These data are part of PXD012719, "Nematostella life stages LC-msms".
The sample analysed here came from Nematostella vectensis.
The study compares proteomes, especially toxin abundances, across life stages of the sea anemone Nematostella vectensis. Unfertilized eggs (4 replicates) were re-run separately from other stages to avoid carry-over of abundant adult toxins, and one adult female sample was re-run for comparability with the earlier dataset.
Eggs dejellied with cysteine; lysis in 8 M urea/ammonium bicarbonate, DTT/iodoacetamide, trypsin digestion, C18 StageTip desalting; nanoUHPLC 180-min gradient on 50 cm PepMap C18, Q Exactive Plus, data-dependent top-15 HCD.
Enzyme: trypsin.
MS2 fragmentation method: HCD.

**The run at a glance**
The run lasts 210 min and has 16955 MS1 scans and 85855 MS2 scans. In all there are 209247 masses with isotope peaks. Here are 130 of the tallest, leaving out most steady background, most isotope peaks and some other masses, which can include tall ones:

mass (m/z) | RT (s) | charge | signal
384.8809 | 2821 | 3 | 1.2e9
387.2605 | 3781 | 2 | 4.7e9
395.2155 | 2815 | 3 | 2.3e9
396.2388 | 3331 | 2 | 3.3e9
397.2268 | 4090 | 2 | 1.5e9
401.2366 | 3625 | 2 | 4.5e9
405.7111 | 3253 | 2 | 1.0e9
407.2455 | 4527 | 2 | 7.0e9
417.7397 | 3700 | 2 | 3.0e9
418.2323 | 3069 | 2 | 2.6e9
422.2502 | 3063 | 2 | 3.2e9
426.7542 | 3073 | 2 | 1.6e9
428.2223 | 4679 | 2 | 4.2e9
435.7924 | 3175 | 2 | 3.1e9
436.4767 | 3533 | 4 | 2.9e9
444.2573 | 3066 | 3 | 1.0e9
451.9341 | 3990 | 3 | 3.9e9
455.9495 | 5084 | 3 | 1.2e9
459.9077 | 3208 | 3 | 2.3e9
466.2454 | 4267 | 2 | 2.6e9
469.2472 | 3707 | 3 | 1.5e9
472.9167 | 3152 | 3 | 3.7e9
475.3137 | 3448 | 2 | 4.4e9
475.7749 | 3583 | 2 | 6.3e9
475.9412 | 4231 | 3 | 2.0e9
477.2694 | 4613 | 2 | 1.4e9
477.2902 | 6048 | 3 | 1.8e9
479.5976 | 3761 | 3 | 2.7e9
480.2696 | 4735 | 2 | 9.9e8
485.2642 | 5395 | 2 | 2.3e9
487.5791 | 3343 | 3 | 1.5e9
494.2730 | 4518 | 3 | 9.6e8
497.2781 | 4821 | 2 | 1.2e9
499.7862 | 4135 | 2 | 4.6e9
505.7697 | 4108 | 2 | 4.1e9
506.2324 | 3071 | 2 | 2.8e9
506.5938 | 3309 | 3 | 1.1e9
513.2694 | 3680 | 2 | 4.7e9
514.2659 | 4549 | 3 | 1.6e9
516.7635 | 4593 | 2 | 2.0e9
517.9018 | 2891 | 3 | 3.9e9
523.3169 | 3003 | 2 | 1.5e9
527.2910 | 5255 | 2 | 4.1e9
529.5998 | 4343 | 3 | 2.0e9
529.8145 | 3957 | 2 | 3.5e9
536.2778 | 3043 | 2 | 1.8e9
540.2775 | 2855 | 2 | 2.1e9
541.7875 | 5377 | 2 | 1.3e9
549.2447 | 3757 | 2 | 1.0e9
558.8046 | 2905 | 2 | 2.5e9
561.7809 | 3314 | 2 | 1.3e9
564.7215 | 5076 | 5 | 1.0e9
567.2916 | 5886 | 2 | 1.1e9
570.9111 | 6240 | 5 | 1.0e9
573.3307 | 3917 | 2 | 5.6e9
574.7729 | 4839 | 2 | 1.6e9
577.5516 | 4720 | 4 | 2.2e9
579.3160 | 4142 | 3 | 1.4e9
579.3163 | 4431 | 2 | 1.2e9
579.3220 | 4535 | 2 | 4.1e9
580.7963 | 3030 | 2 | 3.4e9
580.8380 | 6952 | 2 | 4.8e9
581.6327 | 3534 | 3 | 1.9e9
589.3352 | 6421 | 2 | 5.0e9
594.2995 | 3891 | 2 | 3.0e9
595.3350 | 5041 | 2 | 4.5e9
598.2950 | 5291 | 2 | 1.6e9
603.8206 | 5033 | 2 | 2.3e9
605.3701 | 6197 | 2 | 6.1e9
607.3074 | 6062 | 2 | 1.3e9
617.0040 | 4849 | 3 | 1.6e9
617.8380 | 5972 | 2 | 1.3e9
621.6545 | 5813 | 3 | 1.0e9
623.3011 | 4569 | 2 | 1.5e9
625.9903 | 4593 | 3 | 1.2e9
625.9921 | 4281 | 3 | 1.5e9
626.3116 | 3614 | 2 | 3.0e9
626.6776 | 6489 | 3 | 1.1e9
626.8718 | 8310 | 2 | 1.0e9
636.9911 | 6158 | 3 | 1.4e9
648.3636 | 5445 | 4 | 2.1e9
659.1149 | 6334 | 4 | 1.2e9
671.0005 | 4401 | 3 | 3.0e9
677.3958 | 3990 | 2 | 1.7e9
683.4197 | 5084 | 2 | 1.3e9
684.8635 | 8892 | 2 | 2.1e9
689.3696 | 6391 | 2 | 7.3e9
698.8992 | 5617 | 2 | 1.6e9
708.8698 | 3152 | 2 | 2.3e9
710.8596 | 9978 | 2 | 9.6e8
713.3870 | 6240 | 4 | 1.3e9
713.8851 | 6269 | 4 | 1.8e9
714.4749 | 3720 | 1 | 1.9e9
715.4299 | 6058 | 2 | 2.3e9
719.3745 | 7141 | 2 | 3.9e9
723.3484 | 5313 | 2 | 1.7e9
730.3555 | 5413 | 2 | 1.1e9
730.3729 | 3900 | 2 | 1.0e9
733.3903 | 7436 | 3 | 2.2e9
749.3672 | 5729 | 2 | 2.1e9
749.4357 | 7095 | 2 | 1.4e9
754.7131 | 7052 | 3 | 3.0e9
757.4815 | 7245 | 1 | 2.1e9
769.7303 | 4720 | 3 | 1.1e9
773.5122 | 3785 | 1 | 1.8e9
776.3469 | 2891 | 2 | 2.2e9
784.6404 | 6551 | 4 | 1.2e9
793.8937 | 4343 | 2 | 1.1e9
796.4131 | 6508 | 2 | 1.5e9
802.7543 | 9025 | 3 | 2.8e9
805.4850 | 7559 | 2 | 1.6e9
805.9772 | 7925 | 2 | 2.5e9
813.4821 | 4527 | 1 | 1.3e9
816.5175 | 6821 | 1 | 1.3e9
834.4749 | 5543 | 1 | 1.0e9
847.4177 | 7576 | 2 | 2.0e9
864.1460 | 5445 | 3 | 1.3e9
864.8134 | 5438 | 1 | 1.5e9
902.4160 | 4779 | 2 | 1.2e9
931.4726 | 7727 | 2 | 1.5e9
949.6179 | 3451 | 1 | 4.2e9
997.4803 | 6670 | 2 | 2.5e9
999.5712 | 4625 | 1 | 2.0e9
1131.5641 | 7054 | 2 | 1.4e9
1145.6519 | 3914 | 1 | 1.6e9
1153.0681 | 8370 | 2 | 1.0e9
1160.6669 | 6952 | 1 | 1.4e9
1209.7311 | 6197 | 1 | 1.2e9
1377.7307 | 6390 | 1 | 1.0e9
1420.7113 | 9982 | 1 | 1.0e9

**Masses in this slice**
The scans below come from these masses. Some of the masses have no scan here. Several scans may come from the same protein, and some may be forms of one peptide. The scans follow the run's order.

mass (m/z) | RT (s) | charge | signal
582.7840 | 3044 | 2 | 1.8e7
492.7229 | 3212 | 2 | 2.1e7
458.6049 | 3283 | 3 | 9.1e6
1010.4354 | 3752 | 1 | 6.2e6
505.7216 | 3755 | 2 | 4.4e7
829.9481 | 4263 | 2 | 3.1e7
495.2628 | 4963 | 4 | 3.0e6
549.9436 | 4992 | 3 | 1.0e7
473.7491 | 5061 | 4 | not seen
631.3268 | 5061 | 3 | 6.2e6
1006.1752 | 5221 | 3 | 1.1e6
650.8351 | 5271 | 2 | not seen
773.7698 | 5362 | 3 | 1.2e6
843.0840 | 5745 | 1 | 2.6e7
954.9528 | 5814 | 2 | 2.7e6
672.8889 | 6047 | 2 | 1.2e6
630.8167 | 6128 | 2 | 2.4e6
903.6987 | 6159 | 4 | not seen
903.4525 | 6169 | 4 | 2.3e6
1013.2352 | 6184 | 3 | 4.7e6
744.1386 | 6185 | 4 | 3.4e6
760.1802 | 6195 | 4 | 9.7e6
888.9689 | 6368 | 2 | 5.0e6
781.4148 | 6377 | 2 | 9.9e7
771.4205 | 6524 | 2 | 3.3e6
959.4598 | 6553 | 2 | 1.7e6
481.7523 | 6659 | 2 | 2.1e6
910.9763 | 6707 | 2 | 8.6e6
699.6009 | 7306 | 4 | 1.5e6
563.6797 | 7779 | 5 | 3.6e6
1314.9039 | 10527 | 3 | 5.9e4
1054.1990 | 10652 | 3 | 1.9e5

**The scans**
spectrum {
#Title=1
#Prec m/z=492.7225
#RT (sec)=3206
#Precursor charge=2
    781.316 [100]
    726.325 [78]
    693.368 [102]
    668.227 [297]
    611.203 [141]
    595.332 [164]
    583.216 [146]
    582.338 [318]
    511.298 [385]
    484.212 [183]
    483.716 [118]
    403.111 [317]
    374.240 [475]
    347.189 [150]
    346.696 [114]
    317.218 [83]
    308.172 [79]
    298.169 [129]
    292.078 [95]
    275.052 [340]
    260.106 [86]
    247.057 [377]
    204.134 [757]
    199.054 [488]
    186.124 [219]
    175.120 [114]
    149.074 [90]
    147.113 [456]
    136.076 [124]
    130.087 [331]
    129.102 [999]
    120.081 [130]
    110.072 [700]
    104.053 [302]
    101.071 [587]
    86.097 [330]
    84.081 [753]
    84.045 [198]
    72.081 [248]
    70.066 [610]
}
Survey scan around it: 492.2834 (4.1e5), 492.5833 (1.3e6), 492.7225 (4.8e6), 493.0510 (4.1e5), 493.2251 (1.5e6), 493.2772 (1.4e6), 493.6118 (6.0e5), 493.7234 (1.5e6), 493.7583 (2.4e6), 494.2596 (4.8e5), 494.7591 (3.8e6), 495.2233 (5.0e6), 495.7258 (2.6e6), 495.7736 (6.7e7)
Rank 1: C(cam)MQ(-nh3)AHGIGK - favoured
Protein: Failed axon connections homolog (NEMVEDRAFT_v1g98829, A7RZI7), if the peptide is right
Annotation: 129.102 (y(1)-18), 204.134 (y(2)), 84.081 (immonium K-17), 110.072 (immonium H), 374.240 (y(4)), 147.113 (y(1)), 511.298 (y(5)), 130.087 (y(1)-17), 86.097 (immonium L/I), 582.338 (y(6)), 403.111 (b(3)), 104.053 (immonium M), 668.227 (b(6)), 186.124 (y(2)-18), 484.212 (precursor-17^2), 347.189 (y(7)^2), 583.216 (a(5)), 611.203 (b(5)), 483.716 (precursor-18^2), 693.368 (y(7)), 781.316 (b(7)), 292.078 (b(2)), 317.218 (y(3)), 308.172 (internal HGI)

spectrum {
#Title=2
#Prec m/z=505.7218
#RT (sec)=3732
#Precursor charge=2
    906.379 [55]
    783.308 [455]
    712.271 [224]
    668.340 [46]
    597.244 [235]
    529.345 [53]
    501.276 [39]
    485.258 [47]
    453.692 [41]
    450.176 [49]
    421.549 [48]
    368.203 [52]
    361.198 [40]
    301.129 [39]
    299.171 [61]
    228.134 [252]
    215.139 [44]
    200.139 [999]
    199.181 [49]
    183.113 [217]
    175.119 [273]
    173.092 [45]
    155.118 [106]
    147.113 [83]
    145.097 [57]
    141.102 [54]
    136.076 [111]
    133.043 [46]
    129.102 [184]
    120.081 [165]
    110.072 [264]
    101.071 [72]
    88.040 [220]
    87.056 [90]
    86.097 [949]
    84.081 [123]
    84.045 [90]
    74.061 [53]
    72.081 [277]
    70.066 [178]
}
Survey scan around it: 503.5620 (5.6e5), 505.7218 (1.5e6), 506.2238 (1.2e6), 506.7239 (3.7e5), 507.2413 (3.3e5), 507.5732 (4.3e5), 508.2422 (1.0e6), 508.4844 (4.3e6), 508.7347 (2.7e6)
Rank 1: NLADFC(cam)DR - secure
Protein: Failed axon connections homolog (NEMVEDRAFT_v1g98829, A7RZI7)
Annotation: 200.139 (a(2)), 86.097 (immonium L/I), 783.308 (y(6)), 175.119 (y(1)), 228.134 (b(2)), 597.244 (y(4)), 712.271 (y(5)), 88.040 (immonium D), 120.081 (immonium F), 87.056 (a(1)), 299.171 (b(3)), 450.176 (y(3)), 133.043 (immonium C(cam))

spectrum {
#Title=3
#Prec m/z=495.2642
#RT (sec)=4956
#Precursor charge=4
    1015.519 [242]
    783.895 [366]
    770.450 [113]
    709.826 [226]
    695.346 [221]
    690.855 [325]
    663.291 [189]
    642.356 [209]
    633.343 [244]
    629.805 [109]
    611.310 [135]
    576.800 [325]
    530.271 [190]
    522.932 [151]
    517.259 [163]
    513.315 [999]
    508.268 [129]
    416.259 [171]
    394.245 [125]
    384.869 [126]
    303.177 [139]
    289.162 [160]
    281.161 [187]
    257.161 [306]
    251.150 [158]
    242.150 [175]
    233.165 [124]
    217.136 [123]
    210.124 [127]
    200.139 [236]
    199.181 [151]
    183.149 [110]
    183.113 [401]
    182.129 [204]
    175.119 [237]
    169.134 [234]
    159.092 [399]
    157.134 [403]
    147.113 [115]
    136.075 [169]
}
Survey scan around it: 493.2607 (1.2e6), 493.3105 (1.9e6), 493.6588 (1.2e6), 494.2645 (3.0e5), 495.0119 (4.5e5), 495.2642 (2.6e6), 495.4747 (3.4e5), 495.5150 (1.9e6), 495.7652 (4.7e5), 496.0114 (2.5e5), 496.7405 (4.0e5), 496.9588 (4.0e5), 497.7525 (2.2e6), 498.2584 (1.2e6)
Rank 1: QVAIWDIHNMKEPLQR - secure
Protein: Coronin (NEMVEDRAFT_v1g157985, A7RFP3)
Annotation: 513.315 (y(4)), 159.092 (immonium W), 783.895 (y(12)^2), 576.800 (y(9)^2), 690.855 (y(11)^2), 257.161 (y(4)^2), 633.343 (y(10)^2), 175.119 (y(1)), 200.139 (a(2)), 695.346 (b(6)-18), 642.356 (y(5)), 530.271 (b(9)-18^2), 281.161 (b(3)-18), 242.150 (internal LQ), 416.259 (y(3)), 251.150 (internal IH), 522.932 (y(12)^3), 303.177 (y(2)), 508.268 (y(8)^2), 210.124 (b(2)-18), 384.869 (y(9)^3), 394.245 (b(4)-18), 770.450 (y(6))

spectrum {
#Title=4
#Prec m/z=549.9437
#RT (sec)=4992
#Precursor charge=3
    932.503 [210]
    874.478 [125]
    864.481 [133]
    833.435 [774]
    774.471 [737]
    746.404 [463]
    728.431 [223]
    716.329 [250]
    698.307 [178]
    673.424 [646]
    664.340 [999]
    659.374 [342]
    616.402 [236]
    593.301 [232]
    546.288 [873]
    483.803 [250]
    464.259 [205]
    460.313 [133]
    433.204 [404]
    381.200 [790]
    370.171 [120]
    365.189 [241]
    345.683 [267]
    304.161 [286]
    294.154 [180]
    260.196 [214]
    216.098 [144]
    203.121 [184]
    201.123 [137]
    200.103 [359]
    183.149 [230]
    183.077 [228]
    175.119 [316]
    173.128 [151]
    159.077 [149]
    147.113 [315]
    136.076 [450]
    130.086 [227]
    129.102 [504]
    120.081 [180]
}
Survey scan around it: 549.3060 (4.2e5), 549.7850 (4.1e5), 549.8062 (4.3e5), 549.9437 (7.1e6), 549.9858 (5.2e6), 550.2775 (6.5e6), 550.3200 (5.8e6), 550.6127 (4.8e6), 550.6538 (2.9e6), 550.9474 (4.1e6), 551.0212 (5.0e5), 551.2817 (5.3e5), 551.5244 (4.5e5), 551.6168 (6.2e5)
Rank 1: MVKIPYENFYESK - uncertain
Protein: Failed axon connections homolog (NEMVEDRAFT_v1g98829, A7RZI7), if the peptide is right
Annotation: 129.102 (y(1)-18), 136.076 (immonium Y), 147.113 (y(1)), 130.086 (y(1)-17), 203.121 (a(2)), 120.081 (immonium F)

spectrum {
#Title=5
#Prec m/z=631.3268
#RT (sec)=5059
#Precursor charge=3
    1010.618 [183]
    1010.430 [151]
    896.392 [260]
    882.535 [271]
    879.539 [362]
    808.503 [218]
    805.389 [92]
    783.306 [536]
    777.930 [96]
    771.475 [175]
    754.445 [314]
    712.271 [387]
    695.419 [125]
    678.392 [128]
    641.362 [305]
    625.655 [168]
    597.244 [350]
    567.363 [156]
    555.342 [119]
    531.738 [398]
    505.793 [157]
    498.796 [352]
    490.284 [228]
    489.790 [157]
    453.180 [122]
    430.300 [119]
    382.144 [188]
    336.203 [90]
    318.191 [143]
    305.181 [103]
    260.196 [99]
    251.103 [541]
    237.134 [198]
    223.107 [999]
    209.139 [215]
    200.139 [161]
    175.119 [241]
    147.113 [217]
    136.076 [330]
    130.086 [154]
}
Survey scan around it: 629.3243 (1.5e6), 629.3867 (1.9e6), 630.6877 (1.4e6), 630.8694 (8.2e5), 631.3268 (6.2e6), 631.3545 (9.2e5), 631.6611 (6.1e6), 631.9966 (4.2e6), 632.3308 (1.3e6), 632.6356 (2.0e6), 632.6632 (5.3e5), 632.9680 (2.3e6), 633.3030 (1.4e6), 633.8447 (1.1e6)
Relative to scan 2, this peptide measures about 881.53 Da heavier. Shared peaks include scan 2's y(1), y(4), y(5) and y(6).
Rank 1: LIREELKNLADFC(cam)DR - secure
Protein: Failed axon connections homolog (NEMVEDRAFT_v1g98829, A7RZI7)
Annotation: 783.306 (y(6)), 712.271 (y(5)), 498.796 (b(8)^2), 597.244 (y(4)), 754.445 (b(6)), 641.362 (b(5)), 882.535 (b(7)), 896.392 (y(7)), 175.119 (y(1)), 490.284 (b(8)-17^2), 625.655 (precursor-17^3), 489.790 (b(8)-18^2), 1010.430 (y(8)), 555.342 (b(9)^2)

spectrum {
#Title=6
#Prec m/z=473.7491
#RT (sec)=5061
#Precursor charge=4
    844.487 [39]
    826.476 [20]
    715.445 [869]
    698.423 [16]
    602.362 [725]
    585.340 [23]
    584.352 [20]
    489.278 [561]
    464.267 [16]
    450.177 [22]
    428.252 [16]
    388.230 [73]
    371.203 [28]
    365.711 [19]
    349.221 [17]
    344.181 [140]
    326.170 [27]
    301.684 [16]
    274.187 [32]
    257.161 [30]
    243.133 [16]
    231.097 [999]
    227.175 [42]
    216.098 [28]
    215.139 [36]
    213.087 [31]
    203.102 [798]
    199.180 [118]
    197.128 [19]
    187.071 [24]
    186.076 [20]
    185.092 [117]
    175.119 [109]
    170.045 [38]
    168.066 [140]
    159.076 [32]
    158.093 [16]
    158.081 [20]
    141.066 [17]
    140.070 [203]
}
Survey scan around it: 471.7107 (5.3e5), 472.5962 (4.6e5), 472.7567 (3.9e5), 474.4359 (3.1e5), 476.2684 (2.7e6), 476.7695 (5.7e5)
Rank 1: LIREELKNLADFC(cam)DR - uncertain
Protein: Failed axon connections homolog (NEMVEDRAFT_v1g98829, A7RZI7), if the peptide is right
Annotation: 199.180 (a(2)), 175.119 (y(1)), 227.175 (b(2)), 450.177 (y(3)), 158.093 (y(1)-17)

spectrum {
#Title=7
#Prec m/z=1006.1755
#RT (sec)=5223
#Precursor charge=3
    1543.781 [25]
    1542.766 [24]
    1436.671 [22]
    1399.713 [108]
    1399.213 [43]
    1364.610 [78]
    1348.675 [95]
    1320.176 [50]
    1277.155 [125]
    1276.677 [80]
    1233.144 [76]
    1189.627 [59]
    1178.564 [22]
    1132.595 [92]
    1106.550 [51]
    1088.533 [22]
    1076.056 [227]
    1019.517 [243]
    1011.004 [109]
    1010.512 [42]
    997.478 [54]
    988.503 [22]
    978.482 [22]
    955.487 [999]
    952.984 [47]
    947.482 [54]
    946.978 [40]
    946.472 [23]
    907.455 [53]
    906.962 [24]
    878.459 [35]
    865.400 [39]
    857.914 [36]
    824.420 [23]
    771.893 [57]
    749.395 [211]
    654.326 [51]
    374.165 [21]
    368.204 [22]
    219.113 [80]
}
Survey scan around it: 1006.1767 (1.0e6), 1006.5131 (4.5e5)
Rank 1: FATGSSSNLLQPGGRPPLSELNSQETTAR at M+1 - secure
Protein: Serine/threonine-protein kinase PLK (NEMVEDRAFT_v1g230033, A7SEP8)
Annotation: 955.487 (y(18)^2), 1019.517 (y(9)), 1076.056 (y(20)^2), 1011.004 (y(19)-17^2), 1399.713 (y(27)^2 isotope), 1348.675 (y(12)), 1132.595 (y(21)^2), 219.113 (b(2)), 1276.677 (y(24)^2), 1233.144 (y(23)^2), 1189.627 (y(22)^2), 771.893 (y(14)^2), 947.482 (y(18)-17^2 isotope), 1106.550 (b(11)), 1320.176 (y(25)^2), 1399.213 (y(27)^2), 1010.512 (y(19)-18^2), 946.978 (y(18)-17^2), 865.400 (b(9)), 878.459 (y(16)^2), 1543.781 (y(14) isotope), 1542.766 (y(14)), 906.962 (y(17)^2), 946.472 (y(18)-18^2), 1088.533 (b(11)-18), 368.204 (internal PGGR), 978.482 (b(10))

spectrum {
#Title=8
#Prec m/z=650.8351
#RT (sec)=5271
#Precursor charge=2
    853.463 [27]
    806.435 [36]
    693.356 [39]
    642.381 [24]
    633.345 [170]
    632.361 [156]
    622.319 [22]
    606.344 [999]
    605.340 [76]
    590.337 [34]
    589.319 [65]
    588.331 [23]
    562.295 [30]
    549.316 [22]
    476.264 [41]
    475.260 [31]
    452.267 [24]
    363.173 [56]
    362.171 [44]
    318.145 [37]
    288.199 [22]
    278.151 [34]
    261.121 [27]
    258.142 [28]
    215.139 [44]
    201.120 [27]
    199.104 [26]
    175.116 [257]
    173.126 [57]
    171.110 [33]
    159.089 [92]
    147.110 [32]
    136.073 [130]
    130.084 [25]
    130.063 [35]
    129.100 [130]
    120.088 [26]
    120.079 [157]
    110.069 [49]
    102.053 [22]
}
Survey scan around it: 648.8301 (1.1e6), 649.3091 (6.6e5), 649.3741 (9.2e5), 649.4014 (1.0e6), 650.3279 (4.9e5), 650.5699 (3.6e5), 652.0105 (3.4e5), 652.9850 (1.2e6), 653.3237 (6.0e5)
Rank 1: ASTSFIAFNVDK at M+1 - favoured
Protein: Coronin (NEMVEDRAFT_v1g157985, A7RFP3), if the peptide is right
Annotation: 120.079 (immonium F), 693.356 (y(6)), 806.435 (y(7)), 475.260 (y(4)), 562.295 (y(10)-18^2), 130.084 (y(1)-17), 622.319 (y(5))

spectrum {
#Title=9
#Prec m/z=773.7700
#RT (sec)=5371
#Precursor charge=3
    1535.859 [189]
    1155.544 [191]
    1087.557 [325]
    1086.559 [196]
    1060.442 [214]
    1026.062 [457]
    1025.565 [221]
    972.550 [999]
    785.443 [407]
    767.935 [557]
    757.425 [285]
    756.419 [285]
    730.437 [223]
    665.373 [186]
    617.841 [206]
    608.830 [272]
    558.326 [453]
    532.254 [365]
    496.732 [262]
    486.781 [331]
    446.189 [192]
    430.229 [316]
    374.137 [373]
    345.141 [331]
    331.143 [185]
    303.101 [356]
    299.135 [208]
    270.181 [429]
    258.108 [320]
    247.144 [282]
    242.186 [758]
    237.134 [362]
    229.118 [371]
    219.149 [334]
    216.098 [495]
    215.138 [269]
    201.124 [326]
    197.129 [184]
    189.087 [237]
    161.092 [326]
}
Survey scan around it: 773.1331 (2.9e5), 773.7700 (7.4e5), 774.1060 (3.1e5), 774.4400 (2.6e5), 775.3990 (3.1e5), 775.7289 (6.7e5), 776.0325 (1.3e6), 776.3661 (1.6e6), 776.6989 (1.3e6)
Rank 1: (cam)-VILHQHPPGPTIPGFLPNSLK - outside chance
Protein: Failed axon connections homolog (NEMVEDRAFT_v1g98829, A7RZI7), if the peptide is right
Annotation: 972.550 (y(9)), 242.186 (a(2)), 767.935 (y(15)^2), 1026.062 (y(19)^2 isotope), 558.326 (y(5)), 270.181 (b(2)), 785.443 (b(6)), 486.781 (y(9)^2), 608.830 (b(11)-18^2), 1025.565 (y(19)^2), 299.135 (internal PNS), 617.841 (b(11)^2), 665.373 (b(12)-18^2)

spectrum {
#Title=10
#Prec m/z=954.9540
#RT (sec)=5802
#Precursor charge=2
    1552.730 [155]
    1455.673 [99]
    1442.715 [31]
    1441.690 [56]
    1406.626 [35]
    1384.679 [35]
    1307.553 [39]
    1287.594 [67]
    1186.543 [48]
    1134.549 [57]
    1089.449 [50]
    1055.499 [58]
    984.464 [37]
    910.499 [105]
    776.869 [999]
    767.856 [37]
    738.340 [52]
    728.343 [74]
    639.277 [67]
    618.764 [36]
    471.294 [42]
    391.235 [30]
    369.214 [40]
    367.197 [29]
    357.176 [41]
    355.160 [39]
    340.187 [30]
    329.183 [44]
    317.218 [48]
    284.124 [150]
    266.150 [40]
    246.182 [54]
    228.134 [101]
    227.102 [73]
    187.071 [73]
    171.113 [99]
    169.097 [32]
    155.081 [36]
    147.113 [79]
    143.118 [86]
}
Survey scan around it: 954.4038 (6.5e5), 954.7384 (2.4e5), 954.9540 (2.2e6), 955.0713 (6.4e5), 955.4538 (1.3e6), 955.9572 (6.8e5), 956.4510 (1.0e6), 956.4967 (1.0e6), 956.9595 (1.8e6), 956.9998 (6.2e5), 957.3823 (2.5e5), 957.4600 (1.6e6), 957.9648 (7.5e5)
Rank 1: AVGEPPATMAC(cam)SC(cam)LFAVK - secure
Protein: Aldehyde oxidase/xanthine dehydrogenase second molybdopterin binding domain-containing protein (NEMVEDRAFT_v1g72086, A7SYC2)
Annotation: 776.869 (y(14)^2), 1552.730 (y(14)), 284.124 (internal GEP), 228.134 (b(3)), 171.113 (b(2)), 1455.673 (y(13)), 143.118 (a(2)), 147.113 (y(1)), 728.343 (y(13)^2), 227.102 (internal EP), 187.071 (internal GE), 1287.594 (y(11)), 1055.499 (y(9)), 246.182 (y(2)), 317.218 (y(3)), 1186.543 (y(10)), 329.183 (a(4)), 357.176 (b(4)), 266.150 (internal PPA), 984.464 (y(8)), 169.097 (internal PA), 367.197 (internal PPAT)

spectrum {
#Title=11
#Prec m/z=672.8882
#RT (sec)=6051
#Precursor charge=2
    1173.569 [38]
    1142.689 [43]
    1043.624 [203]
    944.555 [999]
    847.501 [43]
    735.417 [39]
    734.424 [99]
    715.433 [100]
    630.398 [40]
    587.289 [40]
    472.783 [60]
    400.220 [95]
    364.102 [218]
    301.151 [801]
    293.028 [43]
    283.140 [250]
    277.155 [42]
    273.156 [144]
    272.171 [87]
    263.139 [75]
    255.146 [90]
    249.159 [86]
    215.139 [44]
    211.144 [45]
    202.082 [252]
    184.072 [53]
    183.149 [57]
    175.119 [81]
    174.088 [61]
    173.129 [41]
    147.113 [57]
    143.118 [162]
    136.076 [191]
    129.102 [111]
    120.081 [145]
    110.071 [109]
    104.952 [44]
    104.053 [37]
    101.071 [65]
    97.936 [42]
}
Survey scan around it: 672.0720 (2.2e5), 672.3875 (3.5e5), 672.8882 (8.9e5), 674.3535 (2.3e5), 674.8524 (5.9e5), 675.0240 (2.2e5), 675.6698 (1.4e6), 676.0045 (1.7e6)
Rank 1: NSVVPISYLVPR at M+1 - secure
Protein: Coronin (NEMVEDRAFT_v1g157985, A7RFP3)
Annotation: 944.555 (y(8)), 301.151 (b(3)), 202.082 (b(2)), 283.140 (b(3)-18), 1043.624 (y(9)), 136.076 (immonium Y), 273.156 (a(3)), 734.424 (y(6)), 400.220 (b(4)), 255.146 (y(2)-17), 272.171 (y(2)), 249.159 (internal YL-28), 175.119 (y(1)), 174.088 (a(2)), 472.783 (y(8)^2), 183.149 (internal PI-28), 184.072 (b(2)-18), 211.144 (internal PI), 847.501 (y(7)), 1142.689 (y(10)), 277.155 (internal YL)

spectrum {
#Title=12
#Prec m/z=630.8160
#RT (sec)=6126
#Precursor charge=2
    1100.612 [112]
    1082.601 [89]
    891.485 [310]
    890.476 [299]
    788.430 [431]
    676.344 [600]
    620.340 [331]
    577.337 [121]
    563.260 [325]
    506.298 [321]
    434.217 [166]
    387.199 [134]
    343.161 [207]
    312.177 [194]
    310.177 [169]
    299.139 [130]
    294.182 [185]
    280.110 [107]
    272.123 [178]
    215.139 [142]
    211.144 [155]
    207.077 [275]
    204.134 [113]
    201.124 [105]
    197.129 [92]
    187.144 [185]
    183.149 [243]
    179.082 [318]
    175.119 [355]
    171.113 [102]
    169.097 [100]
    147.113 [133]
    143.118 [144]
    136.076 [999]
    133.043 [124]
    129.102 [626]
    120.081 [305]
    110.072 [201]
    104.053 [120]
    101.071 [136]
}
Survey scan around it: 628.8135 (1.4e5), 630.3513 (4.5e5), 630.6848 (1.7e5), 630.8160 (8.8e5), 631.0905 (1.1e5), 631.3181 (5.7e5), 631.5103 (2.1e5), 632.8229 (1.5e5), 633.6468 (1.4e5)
Rank 1: (carb)-YYSNLAPVYK - favoured
Protein: Failed axon connections homolog (NEMVEDRAFT_v1g98829, A7RZI7), if the peptide is right
Annotation: 136.076 (immonium Y), 129.102 (y(1)-18), 506.298 (y(4)), 179.082 (a(1)), 207.077 (b(1)), 310.177 (y(2)), 147.113 (y(1)), 577.337 (y(5))

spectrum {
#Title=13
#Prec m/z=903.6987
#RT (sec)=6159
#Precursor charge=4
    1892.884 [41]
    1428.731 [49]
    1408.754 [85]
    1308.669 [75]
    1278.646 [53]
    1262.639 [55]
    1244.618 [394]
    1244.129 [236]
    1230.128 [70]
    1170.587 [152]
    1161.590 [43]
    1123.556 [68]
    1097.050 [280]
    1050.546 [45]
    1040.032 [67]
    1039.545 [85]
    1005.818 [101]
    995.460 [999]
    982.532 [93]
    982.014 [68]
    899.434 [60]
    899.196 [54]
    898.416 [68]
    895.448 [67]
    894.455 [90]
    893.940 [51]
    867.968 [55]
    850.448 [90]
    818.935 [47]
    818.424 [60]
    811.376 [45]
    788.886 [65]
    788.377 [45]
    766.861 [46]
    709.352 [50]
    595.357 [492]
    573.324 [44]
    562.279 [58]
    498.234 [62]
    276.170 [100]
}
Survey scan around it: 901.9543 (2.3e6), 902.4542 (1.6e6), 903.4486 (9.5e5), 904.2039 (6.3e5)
Rank 1: LLRPDPTTRPTMQQVLDDDFFKPSSGYMPTR at M+2 - probable
Protein: Serine/threonine-protein kinase PLK (NEMVEDRAFT_v1g230033, A7SEP8)
Annotation: 995.460 (y(9)), 595.357 (b(5)), 1097.050 (b(19)^2), 1244.129 (b(21)^2), 1170.587 (b(20)^2), 1005.818 (y(26)^3), 276.170 (y(2)), 1039.545 (b(18)^2), 898.416 (y(8)), 1123.556 (y(10)), 982.014 (b(17)^2), 498.234 (y(9)^2), 818.424 (b(14)^2), 562.279 (y(10)^2), 867.968 (b(15)^2), 709.352 (y(12)^2), 766.861 (y(13)^2), 811.376 (y(7)), 1161.590 (b(20)-18^2)

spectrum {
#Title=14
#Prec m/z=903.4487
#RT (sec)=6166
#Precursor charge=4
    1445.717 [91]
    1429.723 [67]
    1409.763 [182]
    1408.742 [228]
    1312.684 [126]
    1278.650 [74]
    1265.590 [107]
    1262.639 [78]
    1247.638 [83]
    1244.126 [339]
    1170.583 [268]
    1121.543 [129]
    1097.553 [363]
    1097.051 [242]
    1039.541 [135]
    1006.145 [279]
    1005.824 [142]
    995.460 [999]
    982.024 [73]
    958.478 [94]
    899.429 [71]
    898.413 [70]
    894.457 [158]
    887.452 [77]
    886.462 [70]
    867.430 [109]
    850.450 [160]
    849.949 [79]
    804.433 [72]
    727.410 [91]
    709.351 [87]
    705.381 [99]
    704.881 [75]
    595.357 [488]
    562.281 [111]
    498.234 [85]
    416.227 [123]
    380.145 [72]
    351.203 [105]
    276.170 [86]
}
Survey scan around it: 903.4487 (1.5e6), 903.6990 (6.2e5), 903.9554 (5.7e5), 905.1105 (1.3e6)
Rank 1: LLRPDPTTRPTMQQVLDDDFFKPSSGYMPTR at M+1 - probable
Protein: Serine/threonine-protein kinase PLK (NEMVEDRAFT_v1g230033, A7SEP8)
Annotation: 995.460 (y(9)), 595.357 (b(5)), 1097.553 (b(19)^2 isotope), 1244.126 (b(21)^2), 1170.583 (b(20)^2), 1097.051 (b(19)^2), 1005.824 (y(26)^3), 1039.541 (b(18)^2), 562.281 (y(10)^2), 709.351 (y(12)^2), 276.170 (y(2)), 498.234 (y(9)^2), 982.024 (b(17)^2), 898.413 (y(8))

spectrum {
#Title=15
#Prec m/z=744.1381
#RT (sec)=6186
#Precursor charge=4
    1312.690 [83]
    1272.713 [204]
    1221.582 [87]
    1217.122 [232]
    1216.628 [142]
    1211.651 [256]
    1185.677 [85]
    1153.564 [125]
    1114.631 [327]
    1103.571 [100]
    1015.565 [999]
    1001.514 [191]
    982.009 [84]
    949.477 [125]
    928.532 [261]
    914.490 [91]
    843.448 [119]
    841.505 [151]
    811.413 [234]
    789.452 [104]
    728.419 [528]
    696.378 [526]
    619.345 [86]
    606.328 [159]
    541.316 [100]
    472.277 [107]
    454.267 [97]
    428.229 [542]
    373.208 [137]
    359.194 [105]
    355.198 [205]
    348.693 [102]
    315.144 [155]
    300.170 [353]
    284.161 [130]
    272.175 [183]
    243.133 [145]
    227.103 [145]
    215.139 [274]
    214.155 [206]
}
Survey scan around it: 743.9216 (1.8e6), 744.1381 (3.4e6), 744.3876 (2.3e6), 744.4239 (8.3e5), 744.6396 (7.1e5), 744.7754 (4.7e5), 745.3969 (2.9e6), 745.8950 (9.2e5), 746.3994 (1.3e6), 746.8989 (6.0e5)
Rank 1: IWQIPESGVAQNHSLTPLSAFPLHSSR at M+1 - probable
Protein: Coronin (NEMVEDRAFT_v1g157985, A7RFP3)
Annotation: 428.229 (b(3)), 696.378 (y(6)), 300.170 (b(2)), 1211.651 (y(11)), 811.413 (y(23)^3), 1217.122 (y(23)^2 isotope), 1001.514 (y(9)), 272.175 (a(2)), 606.328 (y(11)^2), 1216.628 (y(23)^2), 843.448 (y(7)), 348.693 (y(6)^2), 1103.571 (y(21)^2), 541.316 (b(4)), 914.490 (y(8)), 982.009 (y(18)^2), 1312.690 (y(12))

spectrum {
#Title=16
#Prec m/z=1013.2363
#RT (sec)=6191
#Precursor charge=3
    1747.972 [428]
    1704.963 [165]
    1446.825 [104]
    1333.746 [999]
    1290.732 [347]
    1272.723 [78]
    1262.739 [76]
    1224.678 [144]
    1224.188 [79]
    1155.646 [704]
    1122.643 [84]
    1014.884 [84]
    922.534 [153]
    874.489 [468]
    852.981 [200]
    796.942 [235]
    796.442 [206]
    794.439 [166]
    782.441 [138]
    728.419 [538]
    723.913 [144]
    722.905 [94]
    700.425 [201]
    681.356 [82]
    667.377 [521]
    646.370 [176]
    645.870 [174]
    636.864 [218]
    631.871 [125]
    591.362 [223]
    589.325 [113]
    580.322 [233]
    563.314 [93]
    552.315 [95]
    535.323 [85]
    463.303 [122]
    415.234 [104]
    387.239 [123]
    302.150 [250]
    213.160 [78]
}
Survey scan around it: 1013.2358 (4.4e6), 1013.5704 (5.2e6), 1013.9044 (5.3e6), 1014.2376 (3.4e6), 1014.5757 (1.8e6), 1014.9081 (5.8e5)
Rank 1: VILHQHPPGPTIPGFLPNSLKLETYLR - secure
Protein: Failed axon connections homolog (NEMVEDRAFT_v1g98829, A7RZI7)
Annotation: 1333.746 (y(11)), 1155.646 (y(21)^2), 728.419 (b(6)), 667.377 (y(11)^2), 874.489 (y(15)^2), 1747.972 (y(15)), 1290.732 (b(12)), 302.150 (internal PGF), 796.942 (b(15)^2 isotope), 580.322 (b(11)-18^2), 591.362 (b(5)), 636.864 (b(12)-18^2), 796.442 (b(15)^2), 700.425 (a(6)), 852.981 (b(16)^2), 646.370 (b(12)^2 isotope), 645.870 (b(12)^2), 794.439 (y(6)), 1704.963 (b(16)), 723.913 (y(12)^2), 463.303 (b(4)), 589.325 (b(11)^2), 415.234 (internal IPGF), 1446.825 (y(12)), 552.315 (y(4)), 722.905 (b(14)^2), 1122.643 (y(9)), 681.356 (y(5)), 213.160 (b(2)), 1272.723 (b(12)-18), 1262.739 (a(12))

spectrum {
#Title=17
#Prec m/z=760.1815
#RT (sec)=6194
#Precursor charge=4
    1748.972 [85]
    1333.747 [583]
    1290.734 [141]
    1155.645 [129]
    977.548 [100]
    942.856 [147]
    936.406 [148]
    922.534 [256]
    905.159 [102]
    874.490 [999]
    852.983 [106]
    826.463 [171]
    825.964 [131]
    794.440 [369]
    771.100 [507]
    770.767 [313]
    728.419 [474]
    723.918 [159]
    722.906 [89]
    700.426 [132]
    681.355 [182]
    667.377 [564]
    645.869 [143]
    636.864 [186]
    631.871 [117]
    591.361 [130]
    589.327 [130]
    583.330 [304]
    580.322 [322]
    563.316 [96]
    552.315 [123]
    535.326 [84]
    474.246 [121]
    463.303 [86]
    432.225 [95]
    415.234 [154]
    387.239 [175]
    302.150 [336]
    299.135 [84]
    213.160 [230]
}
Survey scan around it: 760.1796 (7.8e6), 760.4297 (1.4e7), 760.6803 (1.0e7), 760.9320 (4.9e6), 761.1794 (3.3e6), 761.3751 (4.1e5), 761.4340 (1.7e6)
Same neutral mass as scan 16, at another charge and at about the same time. Shared peaks include scan 16's y(4), y(5), y(6), y(11), y(11)^2, y(12)^2, y(15)^2 and y(21)^2.
Rank 1: VILHQHPPGPTIPGFLPNSLKLETYLR - secure
Protein: Failed axon connections homolog (NEMVEDRAFT_v1g98829, A7RZI7)
Annotation: 874.490 (y(15)^2), 1333.747 (y(11)), 667.377 (y(11)^2), 771.100 (y(21)^3 isotope), 728.419 (b(6)), 794.440 (y(6)), 302.150 (internal PGF), 580.322 (b(11)-18^2), 770.767 (y(21)^3), 583.330 (y(15)^3), 213.160 (b(2)), 636.864 (b(12)-18^2), 681.355 (y(5)), 826.463 (y(14)^2 isotope), 723.918 (y(12)^2), 415.234 (internal IPGF), 645.869 (b(12)^2), 1290.734 (b(12)), 700.426 (a(6)), 825.964 (y(14)^2), 589.327 (b(11)^2), 591.361 (b(5)), 1155.645 (y(21)^2), 552.315 (y(4)), 852.983 (b(16)^2), 563.316 (internal PPGPTI), 722.906 (b(14)^2), 463.303 (b(4)), 299.135 (internal PNS)

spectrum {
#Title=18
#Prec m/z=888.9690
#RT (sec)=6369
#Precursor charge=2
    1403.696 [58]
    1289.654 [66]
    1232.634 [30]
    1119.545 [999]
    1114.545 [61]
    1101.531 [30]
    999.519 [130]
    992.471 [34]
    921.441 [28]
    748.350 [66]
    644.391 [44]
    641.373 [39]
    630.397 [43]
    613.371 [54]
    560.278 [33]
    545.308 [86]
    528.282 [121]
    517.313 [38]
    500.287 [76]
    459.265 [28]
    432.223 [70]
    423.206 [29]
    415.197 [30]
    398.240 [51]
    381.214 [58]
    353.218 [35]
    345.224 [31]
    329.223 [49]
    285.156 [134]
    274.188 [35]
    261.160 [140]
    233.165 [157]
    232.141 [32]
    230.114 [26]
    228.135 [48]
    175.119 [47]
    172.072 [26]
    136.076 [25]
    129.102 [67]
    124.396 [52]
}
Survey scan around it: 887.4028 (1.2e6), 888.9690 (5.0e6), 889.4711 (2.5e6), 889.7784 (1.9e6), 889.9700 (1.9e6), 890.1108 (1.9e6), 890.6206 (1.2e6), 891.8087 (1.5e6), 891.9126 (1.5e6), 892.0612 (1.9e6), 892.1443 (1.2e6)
Rank 1: LFVQSLPAM(ox)HYGNRK - outside chance; else NLLFNEGVLKDWDGR at M+1 - outside chance
Different peptides fit this precursor.
Annotation under the best match: 233.165 (a(2)), 261.160 (b(2)), 129.102 (y(1)-18), 1289.654 (y(11)), 992.471 (y(8)), 921.441 (y(7)), 136.076 (immonium Y)

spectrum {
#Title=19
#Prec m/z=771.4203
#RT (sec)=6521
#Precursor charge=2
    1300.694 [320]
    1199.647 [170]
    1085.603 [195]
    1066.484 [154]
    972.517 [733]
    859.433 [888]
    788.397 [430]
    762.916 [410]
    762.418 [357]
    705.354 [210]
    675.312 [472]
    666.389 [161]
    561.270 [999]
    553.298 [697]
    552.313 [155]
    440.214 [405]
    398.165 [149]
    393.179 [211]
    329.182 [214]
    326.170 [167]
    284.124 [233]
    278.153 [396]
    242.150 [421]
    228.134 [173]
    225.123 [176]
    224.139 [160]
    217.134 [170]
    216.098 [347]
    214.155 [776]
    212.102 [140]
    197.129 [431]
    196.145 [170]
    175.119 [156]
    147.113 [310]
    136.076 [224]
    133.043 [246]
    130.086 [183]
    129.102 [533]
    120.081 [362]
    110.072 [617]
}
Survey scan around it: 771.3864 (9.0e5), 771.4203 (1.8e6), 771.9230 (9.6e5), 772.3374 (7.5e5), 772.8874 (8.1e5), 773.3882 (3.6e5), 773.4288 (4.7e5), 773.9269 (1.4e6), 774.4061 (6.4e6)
Rank 1: QLTNLLALNPADMK - secure
Protein: Serine/threonine-protein kinase PLK (NEMVEDRAFT_v1g230033, A7SEP8)
Annotation: 561.270 (y(5)), 859.433 (y(8)), 214.155 (a(2)), 972.517 (y(9)), 553.298 (b(5)-17), 129.102 (y(1)-18), 675.312 (y(6)), 788.397 (y(7)), 242.150 (b(2)), 762.916 (precursor-18^2 isotope), 440.214 (b(4)-17), 278.153 (y(2)), 762.418 (precursor-18^2), 216.098 (internal TN), 1300.694 (y(12)), 147.113 (y(1)), 284.124 (internal PAD), 329.182 (internal LTN), 393.179 (y(3)), 1085.603 (y(10)), 130.086 (y(1)-17), 225.123 (b(2)-17), 228.134 (internal NL), 1199.647 (y(11)), 326.170 (b(3)-17), 666.389 (b(6)-17), 224.139 (b(2)-18), 552.313 (b(5)-18), 398.165 (internal NPAD), 212.102 (internal NP)

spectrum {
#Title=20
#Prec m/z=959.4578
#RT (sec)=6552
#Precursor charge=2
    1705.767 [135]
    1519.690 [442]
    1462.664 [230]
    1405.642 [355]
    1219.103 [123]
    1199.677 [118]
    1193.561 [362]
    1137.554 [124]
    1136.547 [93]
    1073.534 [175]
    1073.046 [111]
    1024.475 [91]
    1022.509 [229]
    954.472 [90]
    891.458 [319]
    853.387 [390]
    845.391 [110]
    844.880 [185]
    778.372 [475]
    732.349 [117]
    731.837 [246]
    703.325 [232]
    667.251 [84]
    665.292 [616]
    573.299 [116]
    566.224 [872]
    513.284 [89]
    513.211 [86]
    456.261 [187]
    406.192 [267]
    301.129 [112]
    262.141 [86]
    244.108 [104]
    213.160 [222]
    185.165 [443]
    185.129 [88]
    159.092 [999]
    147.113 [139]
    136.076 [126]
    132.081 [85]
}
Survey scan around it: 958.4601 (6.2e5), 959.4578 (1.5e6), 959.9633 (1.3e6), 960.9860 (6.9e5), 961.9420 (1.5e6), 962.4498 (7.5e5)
Rank 1: VIWGGPDGNMLLVC(cam)GSDK - probable
Protein: Coronin (NEMVEDRAFT_v1g157985, A7RFP3)
Annotation: 159.092 (immonium W), 566.224 (y(5)), 665.292 (y(6)), 778.372 (y(7)), 185.165 (a(2)), 1519.690 (y(15)), 853.387 (y(16)^2), 1193.561 (y(11)), 1405.642 (y(13)), 891.458 (y(8)), 406.192 (y(4)), 731.837 (y(14)^2), 703.325 (y(13)^2), 1462.664 (y(14)), 1022.509 (y(9)), 213.160 (b(2)), 456.261 (b(4)), 844.880 (y(16)-17^2), 147.113 (y(1)), 1705.767 (y(16)), 1137.554 (y(10) isotope), 301.129 (internal WGG), 244.108 (internal WG), 1136.547 (y(10)), 513.284 (b(5)), 262.141 (y(2))

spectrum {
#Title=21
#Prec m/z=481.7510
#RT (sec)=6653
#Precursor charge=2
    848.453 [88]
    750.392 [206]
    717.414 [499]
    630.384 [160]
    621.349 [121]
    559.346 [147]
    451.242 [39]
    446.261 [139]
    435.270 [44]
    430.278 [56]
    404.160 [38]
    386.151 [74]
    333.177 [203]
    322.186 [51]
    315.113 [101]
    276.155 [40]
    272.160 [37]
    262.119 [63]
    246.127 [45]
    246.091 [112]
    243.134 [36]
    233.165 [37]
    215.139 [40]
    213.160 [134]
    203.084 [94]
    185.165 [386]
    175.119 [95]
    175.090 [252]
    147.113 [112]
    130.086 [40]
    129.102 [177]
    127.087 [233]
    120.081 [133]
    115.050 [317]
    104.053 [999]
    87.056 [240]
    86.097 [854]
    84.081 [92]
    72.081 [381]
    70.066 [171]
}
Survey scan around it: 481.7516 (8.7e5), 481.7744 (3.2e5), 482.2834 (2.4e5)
Rank 1: (carb)-AMSALLGEK - probable
Protein: Failed axon connections homolog (NEMVEDRAFT_v1g98829, A7RZI7)
Annotation: 104.053 (immonium M), 86.097 (immonium L/I), 717.414 (y(7)), 115.050 (b(1)), 87.056 (a(1)), 333.177 (y(3)), 129.102 (y(1)-18), 630.384 (y(6)), 559.346 (y(5)), 446.261 (y(4)), 246.091 (b(2)), 147.113 (y(1)), 315.113 (b(3)-18), 84.081 (immonium K-17), 848.453 (y(8)), 386.151 (b(4)-18), 276.155 (y(2)), 130.086 (y(1)-17), 404.160 (b(4)), 272.160 (internal SAL)

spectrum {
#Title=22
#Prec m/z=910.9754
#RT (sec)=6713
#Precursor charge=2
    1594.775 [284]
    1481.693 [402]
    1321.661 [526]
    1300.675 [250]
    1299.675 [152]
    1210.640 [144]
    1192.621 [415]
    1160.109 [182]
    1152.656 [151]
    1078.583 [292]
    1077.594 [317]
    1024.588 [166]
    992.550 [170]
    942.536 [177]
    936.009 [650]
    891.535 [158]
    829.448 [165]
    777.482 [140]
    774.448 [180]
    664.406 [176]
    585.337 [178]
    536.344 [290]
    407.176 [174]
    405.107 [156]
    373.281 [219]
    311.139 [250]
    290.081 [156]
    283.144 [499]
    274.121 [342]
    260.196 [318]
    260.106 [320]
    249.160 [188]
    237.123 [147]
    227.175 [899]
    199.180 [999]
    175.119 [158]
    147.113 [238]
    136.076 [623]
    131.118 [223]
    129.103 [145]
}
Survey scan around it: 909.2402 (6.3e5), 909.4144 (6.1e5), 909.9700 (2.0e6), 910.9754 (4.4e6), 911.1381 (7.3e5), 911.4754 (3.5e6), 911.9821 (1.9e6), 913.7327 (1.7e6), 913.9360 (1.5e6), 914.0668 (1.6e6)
Rank 1: LILC(cam)EDGENLQYILK - secure
Protein: Serine/threonine-protein kinase PLK (NEMVEDRAFT_v1g230033, A7SEP8)
Annotation: 199.180 (a(2)), 227.175 (b(2)), 136.076 (immonium Y), 1321.661 (y(11)), 1192.621 (y(10)), 1481.693 (y(12)), 274.121 (internal LC(cam)), 260.196 (y(2)), 1077.594 (y(9)), 536.344 (y(4)), 1594.775 (y(13)), 147.113 (y(1)), 373.281 (y(3)), 664.406 (y(5)), 891.535 (y(7)), 405.107 (internal C(cam)ED), 290.081 (internal C(cam)E), 129.103 (y(1)-18), 777.482 (y(6))

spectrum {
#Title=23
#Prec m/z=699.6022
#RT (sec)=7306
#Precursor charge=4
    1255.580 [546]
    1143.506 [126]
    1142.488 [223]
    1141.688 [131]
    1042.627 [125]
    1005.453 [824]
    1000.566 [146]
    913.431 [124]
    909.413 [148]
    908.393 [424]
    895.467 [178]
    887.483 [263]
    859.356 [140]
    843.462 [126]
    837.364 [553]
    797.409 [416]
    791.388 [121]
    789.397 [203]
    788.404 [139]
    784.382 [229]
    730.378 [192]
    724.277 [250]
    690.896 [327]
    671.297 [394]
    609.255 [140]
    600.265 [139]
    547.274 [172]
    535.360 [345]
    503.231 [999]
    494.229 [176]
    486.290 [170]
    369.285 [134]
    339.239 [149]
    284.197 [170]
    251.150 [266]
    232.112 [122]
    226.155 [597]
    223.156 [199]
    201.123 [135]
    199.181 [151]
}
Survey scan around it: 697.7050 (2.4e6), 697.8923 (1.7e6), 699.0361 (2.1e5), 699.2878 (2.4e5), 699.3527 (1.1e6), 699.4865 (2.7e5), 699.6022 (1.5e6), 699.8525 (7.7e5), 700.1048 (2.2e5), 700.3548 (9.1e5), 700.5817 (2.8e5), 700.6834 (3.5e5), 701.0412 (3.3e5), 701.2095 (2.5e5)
Rank 1: HLSMMALENDLPKLPVPALDDTMDK at M+1 - secure
Protein: Choline/carnitine acyltransferase domain-containing protein (NEMVEDRAFT_v1g203043, A7RW64)
Annotation: 503.231 (y(9)^2), 1005.453 (y(9)), 226.155 (internal PK), 837.364 (y(7)), 1255.580 (b(11)), 908.393 (y(8)), 797.409 (b(14)^2), 671.297 (b(6)), 535.360 (internal PKLPV), 251.150 (b(2)), 724.277 (y(6)), 784.382 (b(7)), 1142.488 (b(10)), 223.156 (a(2)), 895.467 (b(16)^2), 494.229 (y(4)), 339.239 (internal LPK), 609.255 (y(5)), 600.265 (b(5)), 788.404 (b(14)-18^2), 201.123 (internal LS), 913.431 (b(8))

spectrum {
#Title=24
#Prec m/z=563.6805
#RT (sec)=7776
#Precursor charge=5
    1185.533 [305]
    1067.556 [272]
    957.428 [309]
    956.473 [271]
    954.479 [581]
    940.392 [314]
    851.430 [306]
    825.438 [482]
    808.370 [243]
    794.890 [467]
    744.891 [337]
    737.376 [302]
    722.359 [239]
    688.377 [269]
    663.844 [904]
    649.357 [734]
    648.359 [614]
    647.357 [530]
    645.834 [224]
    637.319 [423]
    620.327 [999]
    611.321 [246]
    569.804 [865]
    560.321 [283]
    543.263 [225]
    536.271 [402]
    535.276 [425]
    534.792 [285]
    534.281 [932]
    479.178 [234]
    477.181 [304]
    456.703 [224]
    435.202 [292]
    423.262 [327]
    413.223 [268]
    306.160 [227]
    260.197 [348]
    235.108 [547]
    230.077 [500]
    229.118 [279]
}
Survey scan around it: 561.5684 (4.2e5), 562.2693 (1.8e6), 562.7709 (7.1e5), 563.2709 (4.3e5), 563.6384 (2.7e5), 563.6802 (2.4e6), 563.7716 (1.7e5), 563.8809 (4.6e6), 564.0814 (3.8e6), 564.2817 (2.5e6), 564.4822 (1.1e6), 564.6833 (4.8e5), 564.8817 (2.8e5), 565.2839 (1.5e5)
Rank 1: GVDNSFGHWLLDFSTAIEHQHYIK - secure
Protein: Complement component 1 Q subcomponent-binding protein, mitochondrial (NEMVEDRAFT_v1g236681, A7RVJ1)
Annotation: 620.327 (y(10)^2), 534.281 (y(8)^2), 663.844 (y(11)^2), 569.804 (y(9)^2), 954.479 (y(7)), 235.108 (internal SF), 230.077 (internal DN), 825.438 (y(6)), 794.890 (y(13)^2), 260.197 (y(2)), 423.262 (y(3)), 851.430 (y(14)^2), 737.376 (y(12)^2), 560.321 (y(4)), 229.118 (internal LD), 1067.556 (y(8)), 688.377 (y(5)), 413.223 (y(6)^2), 611.321 (y(10)-18^2)

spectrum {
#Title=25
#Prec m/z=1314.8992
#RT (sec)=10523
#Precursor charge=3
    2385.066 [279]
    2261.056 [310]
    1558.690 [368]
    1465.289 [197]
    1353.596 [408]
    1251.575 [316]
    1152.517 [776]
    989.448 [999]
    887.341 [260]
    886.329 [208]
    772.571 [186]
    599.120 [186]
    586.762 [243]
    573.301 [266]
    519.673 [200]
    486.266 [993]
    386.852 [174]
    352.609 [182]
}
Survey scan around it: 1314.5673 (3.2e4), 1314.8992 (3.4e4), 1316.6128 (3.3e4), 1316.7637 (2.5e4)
Rank 1: EFFMDSEPC(cam)TLDC(cam)TM(ox)FGLLAC(cam)FVYGTEESPQNK at M+3 - uncertain
Protein: Failed axon connections homolog (NEMVEDRAFT_v1g98829, A7RZI7), if the peptide is right
Annotation: 989.448 (y(9)), 486.266 (y(4)), 1152.517 (y(10)), 1558.690 (y(13)), 1251.575 (y(11)), 573.301 (y(5)), 886.329 (b(7))

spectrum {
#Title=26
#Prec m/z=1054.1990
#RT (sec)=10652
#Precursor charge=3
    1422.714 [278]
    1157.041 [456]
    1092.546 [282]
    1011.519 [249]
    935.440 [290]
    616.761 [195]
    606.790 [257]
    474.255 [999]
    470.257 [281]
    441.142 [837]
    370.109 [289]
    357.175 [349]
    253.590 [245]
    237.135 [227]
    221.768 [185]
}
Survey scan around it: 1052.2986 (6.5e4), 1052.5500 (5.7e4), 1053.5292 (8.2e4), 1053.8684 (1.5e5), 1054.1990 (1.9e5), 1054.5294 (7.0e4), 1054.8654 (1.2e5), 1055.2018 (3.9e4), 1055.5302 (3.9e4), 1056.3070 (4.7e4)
Rank 1: VHPMMPFGIMALNALIC(cam)GILC(cam)MTLPETK at M+2 - uncertain
Protein: Major facilitator superfamily (MFS) profile domain-containing protein (NEMVEDRAFT_v1g223668, A7T865), if the peptide is right
Annotation: 474.255 (y(4)), 1092.546 (y(9)), 606.790 (b(11)^2), 237.135 (b(2))

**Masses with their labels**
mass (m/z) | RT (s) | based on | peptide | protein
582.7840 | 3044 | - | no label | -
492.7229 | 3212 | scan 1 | C(cam)MQ(-nh3)AHGIGK (uncertain) | Failed axon connections homolog (A7RZI7), if the peptide is right
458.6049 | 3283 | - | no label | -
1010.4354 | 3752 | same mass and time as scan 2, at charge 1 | NLADFC(cam)DR | Failed axon connections homolog (A7RZI7)
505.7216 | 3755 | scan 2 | NLADFC(cam)DR | Failed axon connections homolog (A7RZI7)
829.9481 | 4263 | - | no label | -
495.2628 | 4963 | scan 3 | QVAIWDIHNMKEPLQR | Coronin (A7RFP3)
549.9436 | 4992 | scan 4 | MVKIPYENFYESK (uncertain) | Failed axon connections homolog (A7RZI7), if the peptide is right
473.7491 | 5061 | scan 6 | LIREELKNLADFC(cam)DR (uncertain) | Failed axon connections homolog (A7RZI7), if the peptide is right
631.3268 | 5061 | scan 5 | LIREELKNLADFC(cam)DR | Failed axon connections homolog (A7RZI7)
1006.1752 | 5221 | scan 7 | FATGSSSNLLQPGGRPPLSELNSQETTAR at M+1 | Serine/threonine-protein kinase PLK (A7SEP8)
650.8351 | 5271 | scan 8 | ASTSFIAFNVDK at M+1 (uncertain) | Coronin (A7RFP3), if the peptide is right
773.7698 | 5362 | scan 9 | (cam)-VILHQHPPGPTIPGFLPNSLK (only a guess) | Failed axon connections homolog (A7RZI7), if the peptide is right
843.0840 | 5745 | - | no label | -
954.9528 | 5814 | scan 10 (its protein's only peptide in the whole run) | AVGEPPATMAC(cam)SC(cam)LFAVK | Aldehyde oxidase/xanthine dehydrogenase second molybdopterin binding domain-containing protein (A7SYC2) (rests on one peptide)
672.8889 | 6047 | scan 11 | NSVVPISYLVPR at M+1 | Coronin (A7RFP3)
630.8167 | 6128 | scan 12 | (carb)-YYSNLAPVYK (uncertain) | Failed axon connections homolog (A7RZI7), if the peptide is right
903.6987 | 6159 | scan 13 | LLRPDPTTRPTMQQVLDDDFFKPSSGYMPTR at M+2 | Serine/threonine-protein kinase PLK (A7SEP8)
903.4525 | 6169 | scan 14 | LLRPDPTTRPTMQQVLDDDFFKPSSGYMPTR at M+1 | Serine/threonine-protein kinase PLK (A7SEP8)
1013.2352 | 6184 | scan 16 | VILHQHPPGPTIPGFLPNSLKLETYLR | Failed axon connections homolog (A7RZI7)
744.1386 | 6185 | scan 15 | IWQIPESGVAQNHSLTPLSAFPLHSSR at M+1 | Coronin (A7RFP3)
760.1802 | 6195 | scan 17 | VILHQHPPGPTIPGFLPNSLKLETYLR | Failed axon connections homolog (A7RZI7)
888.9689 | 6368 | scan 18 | LFVQSLPAM(ox)HYGNRK (only a guess) | -
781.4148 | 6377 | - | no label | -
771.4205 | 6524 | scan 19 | QLTNLLALNPADMK | Serine/threonine-protein kinase PLK (A7SEP8)
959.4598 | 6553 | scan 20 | VIWGGPDGNMLLVC(cam)GSDK | Coronin (A7RFP3)
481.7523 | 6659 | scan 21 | (carb)-AMSALLGEK | Failed axon connections homolog (A7RZI7)
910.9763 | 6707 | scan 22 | LILC(cam)EDGENLQYILK | Serine/threonine-protein kinase PLK (A7SEP8)
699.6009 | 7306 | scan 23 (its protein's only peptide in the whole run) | HLSMMALENDLPKLPVPALDDTMDK at M+1 | Choline/carnitine acyltransferase domain-containing protein (A7RW64) (rests on one peptide)
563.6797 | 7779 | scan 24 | GVDNSFGHWLLDFSTAIEHQHYIK | Complement component 1 Q subcomponent-binding protein, mitochondrial (A7RVJ1)
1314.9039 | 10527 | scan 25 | EFFMDSEPC(cam)TLDC(cam)TM(ox)FGLLAC(cam)FVYGTEESPQNK at M+3 (uncertain) | Failed axon connections homolog (A7RZI7), if the peptide is right
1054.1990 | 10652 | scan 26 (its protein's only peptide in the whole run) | VHPMMPFGIMALNALIC(cam)GILC(cam)MTLPETK at M+2 (uncertain) | Major facilitator superfamily (MFS) profile domain-containing protein (A7T865), if the peptide is right (rests on one peptide)

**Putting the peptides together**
- Scans 2, 5, 16, 17 and 21: 4 peptides of Failed axon connections homolog (NEMVEDRAFT_v1g98829, A7RZI7). These scans cover residues 1-27, 165-173 and 207-221 of its 230 residues. Scans 1, 4, 6, 9, 12 and 25 may belong here too.
- Scans 3, 11, 15 and 20: 4 peptides of Coronin (NEMVEDRAFT_v1g157985, A7RFP3). These scans cover residues 104-130, 240-255, 338-349 and 691-708 of its 932 residues. Scan 8 may belong here too.
- Scans 7, 13, 14, 19 and 22: 4 peptides of Serine/threonine-protein kinase PLK (NEMVEDRAFT_v1g230033, A7SEP8). These scans cover residues 254-284, 296-324, 382-395 and 444-458 of its 624 residues.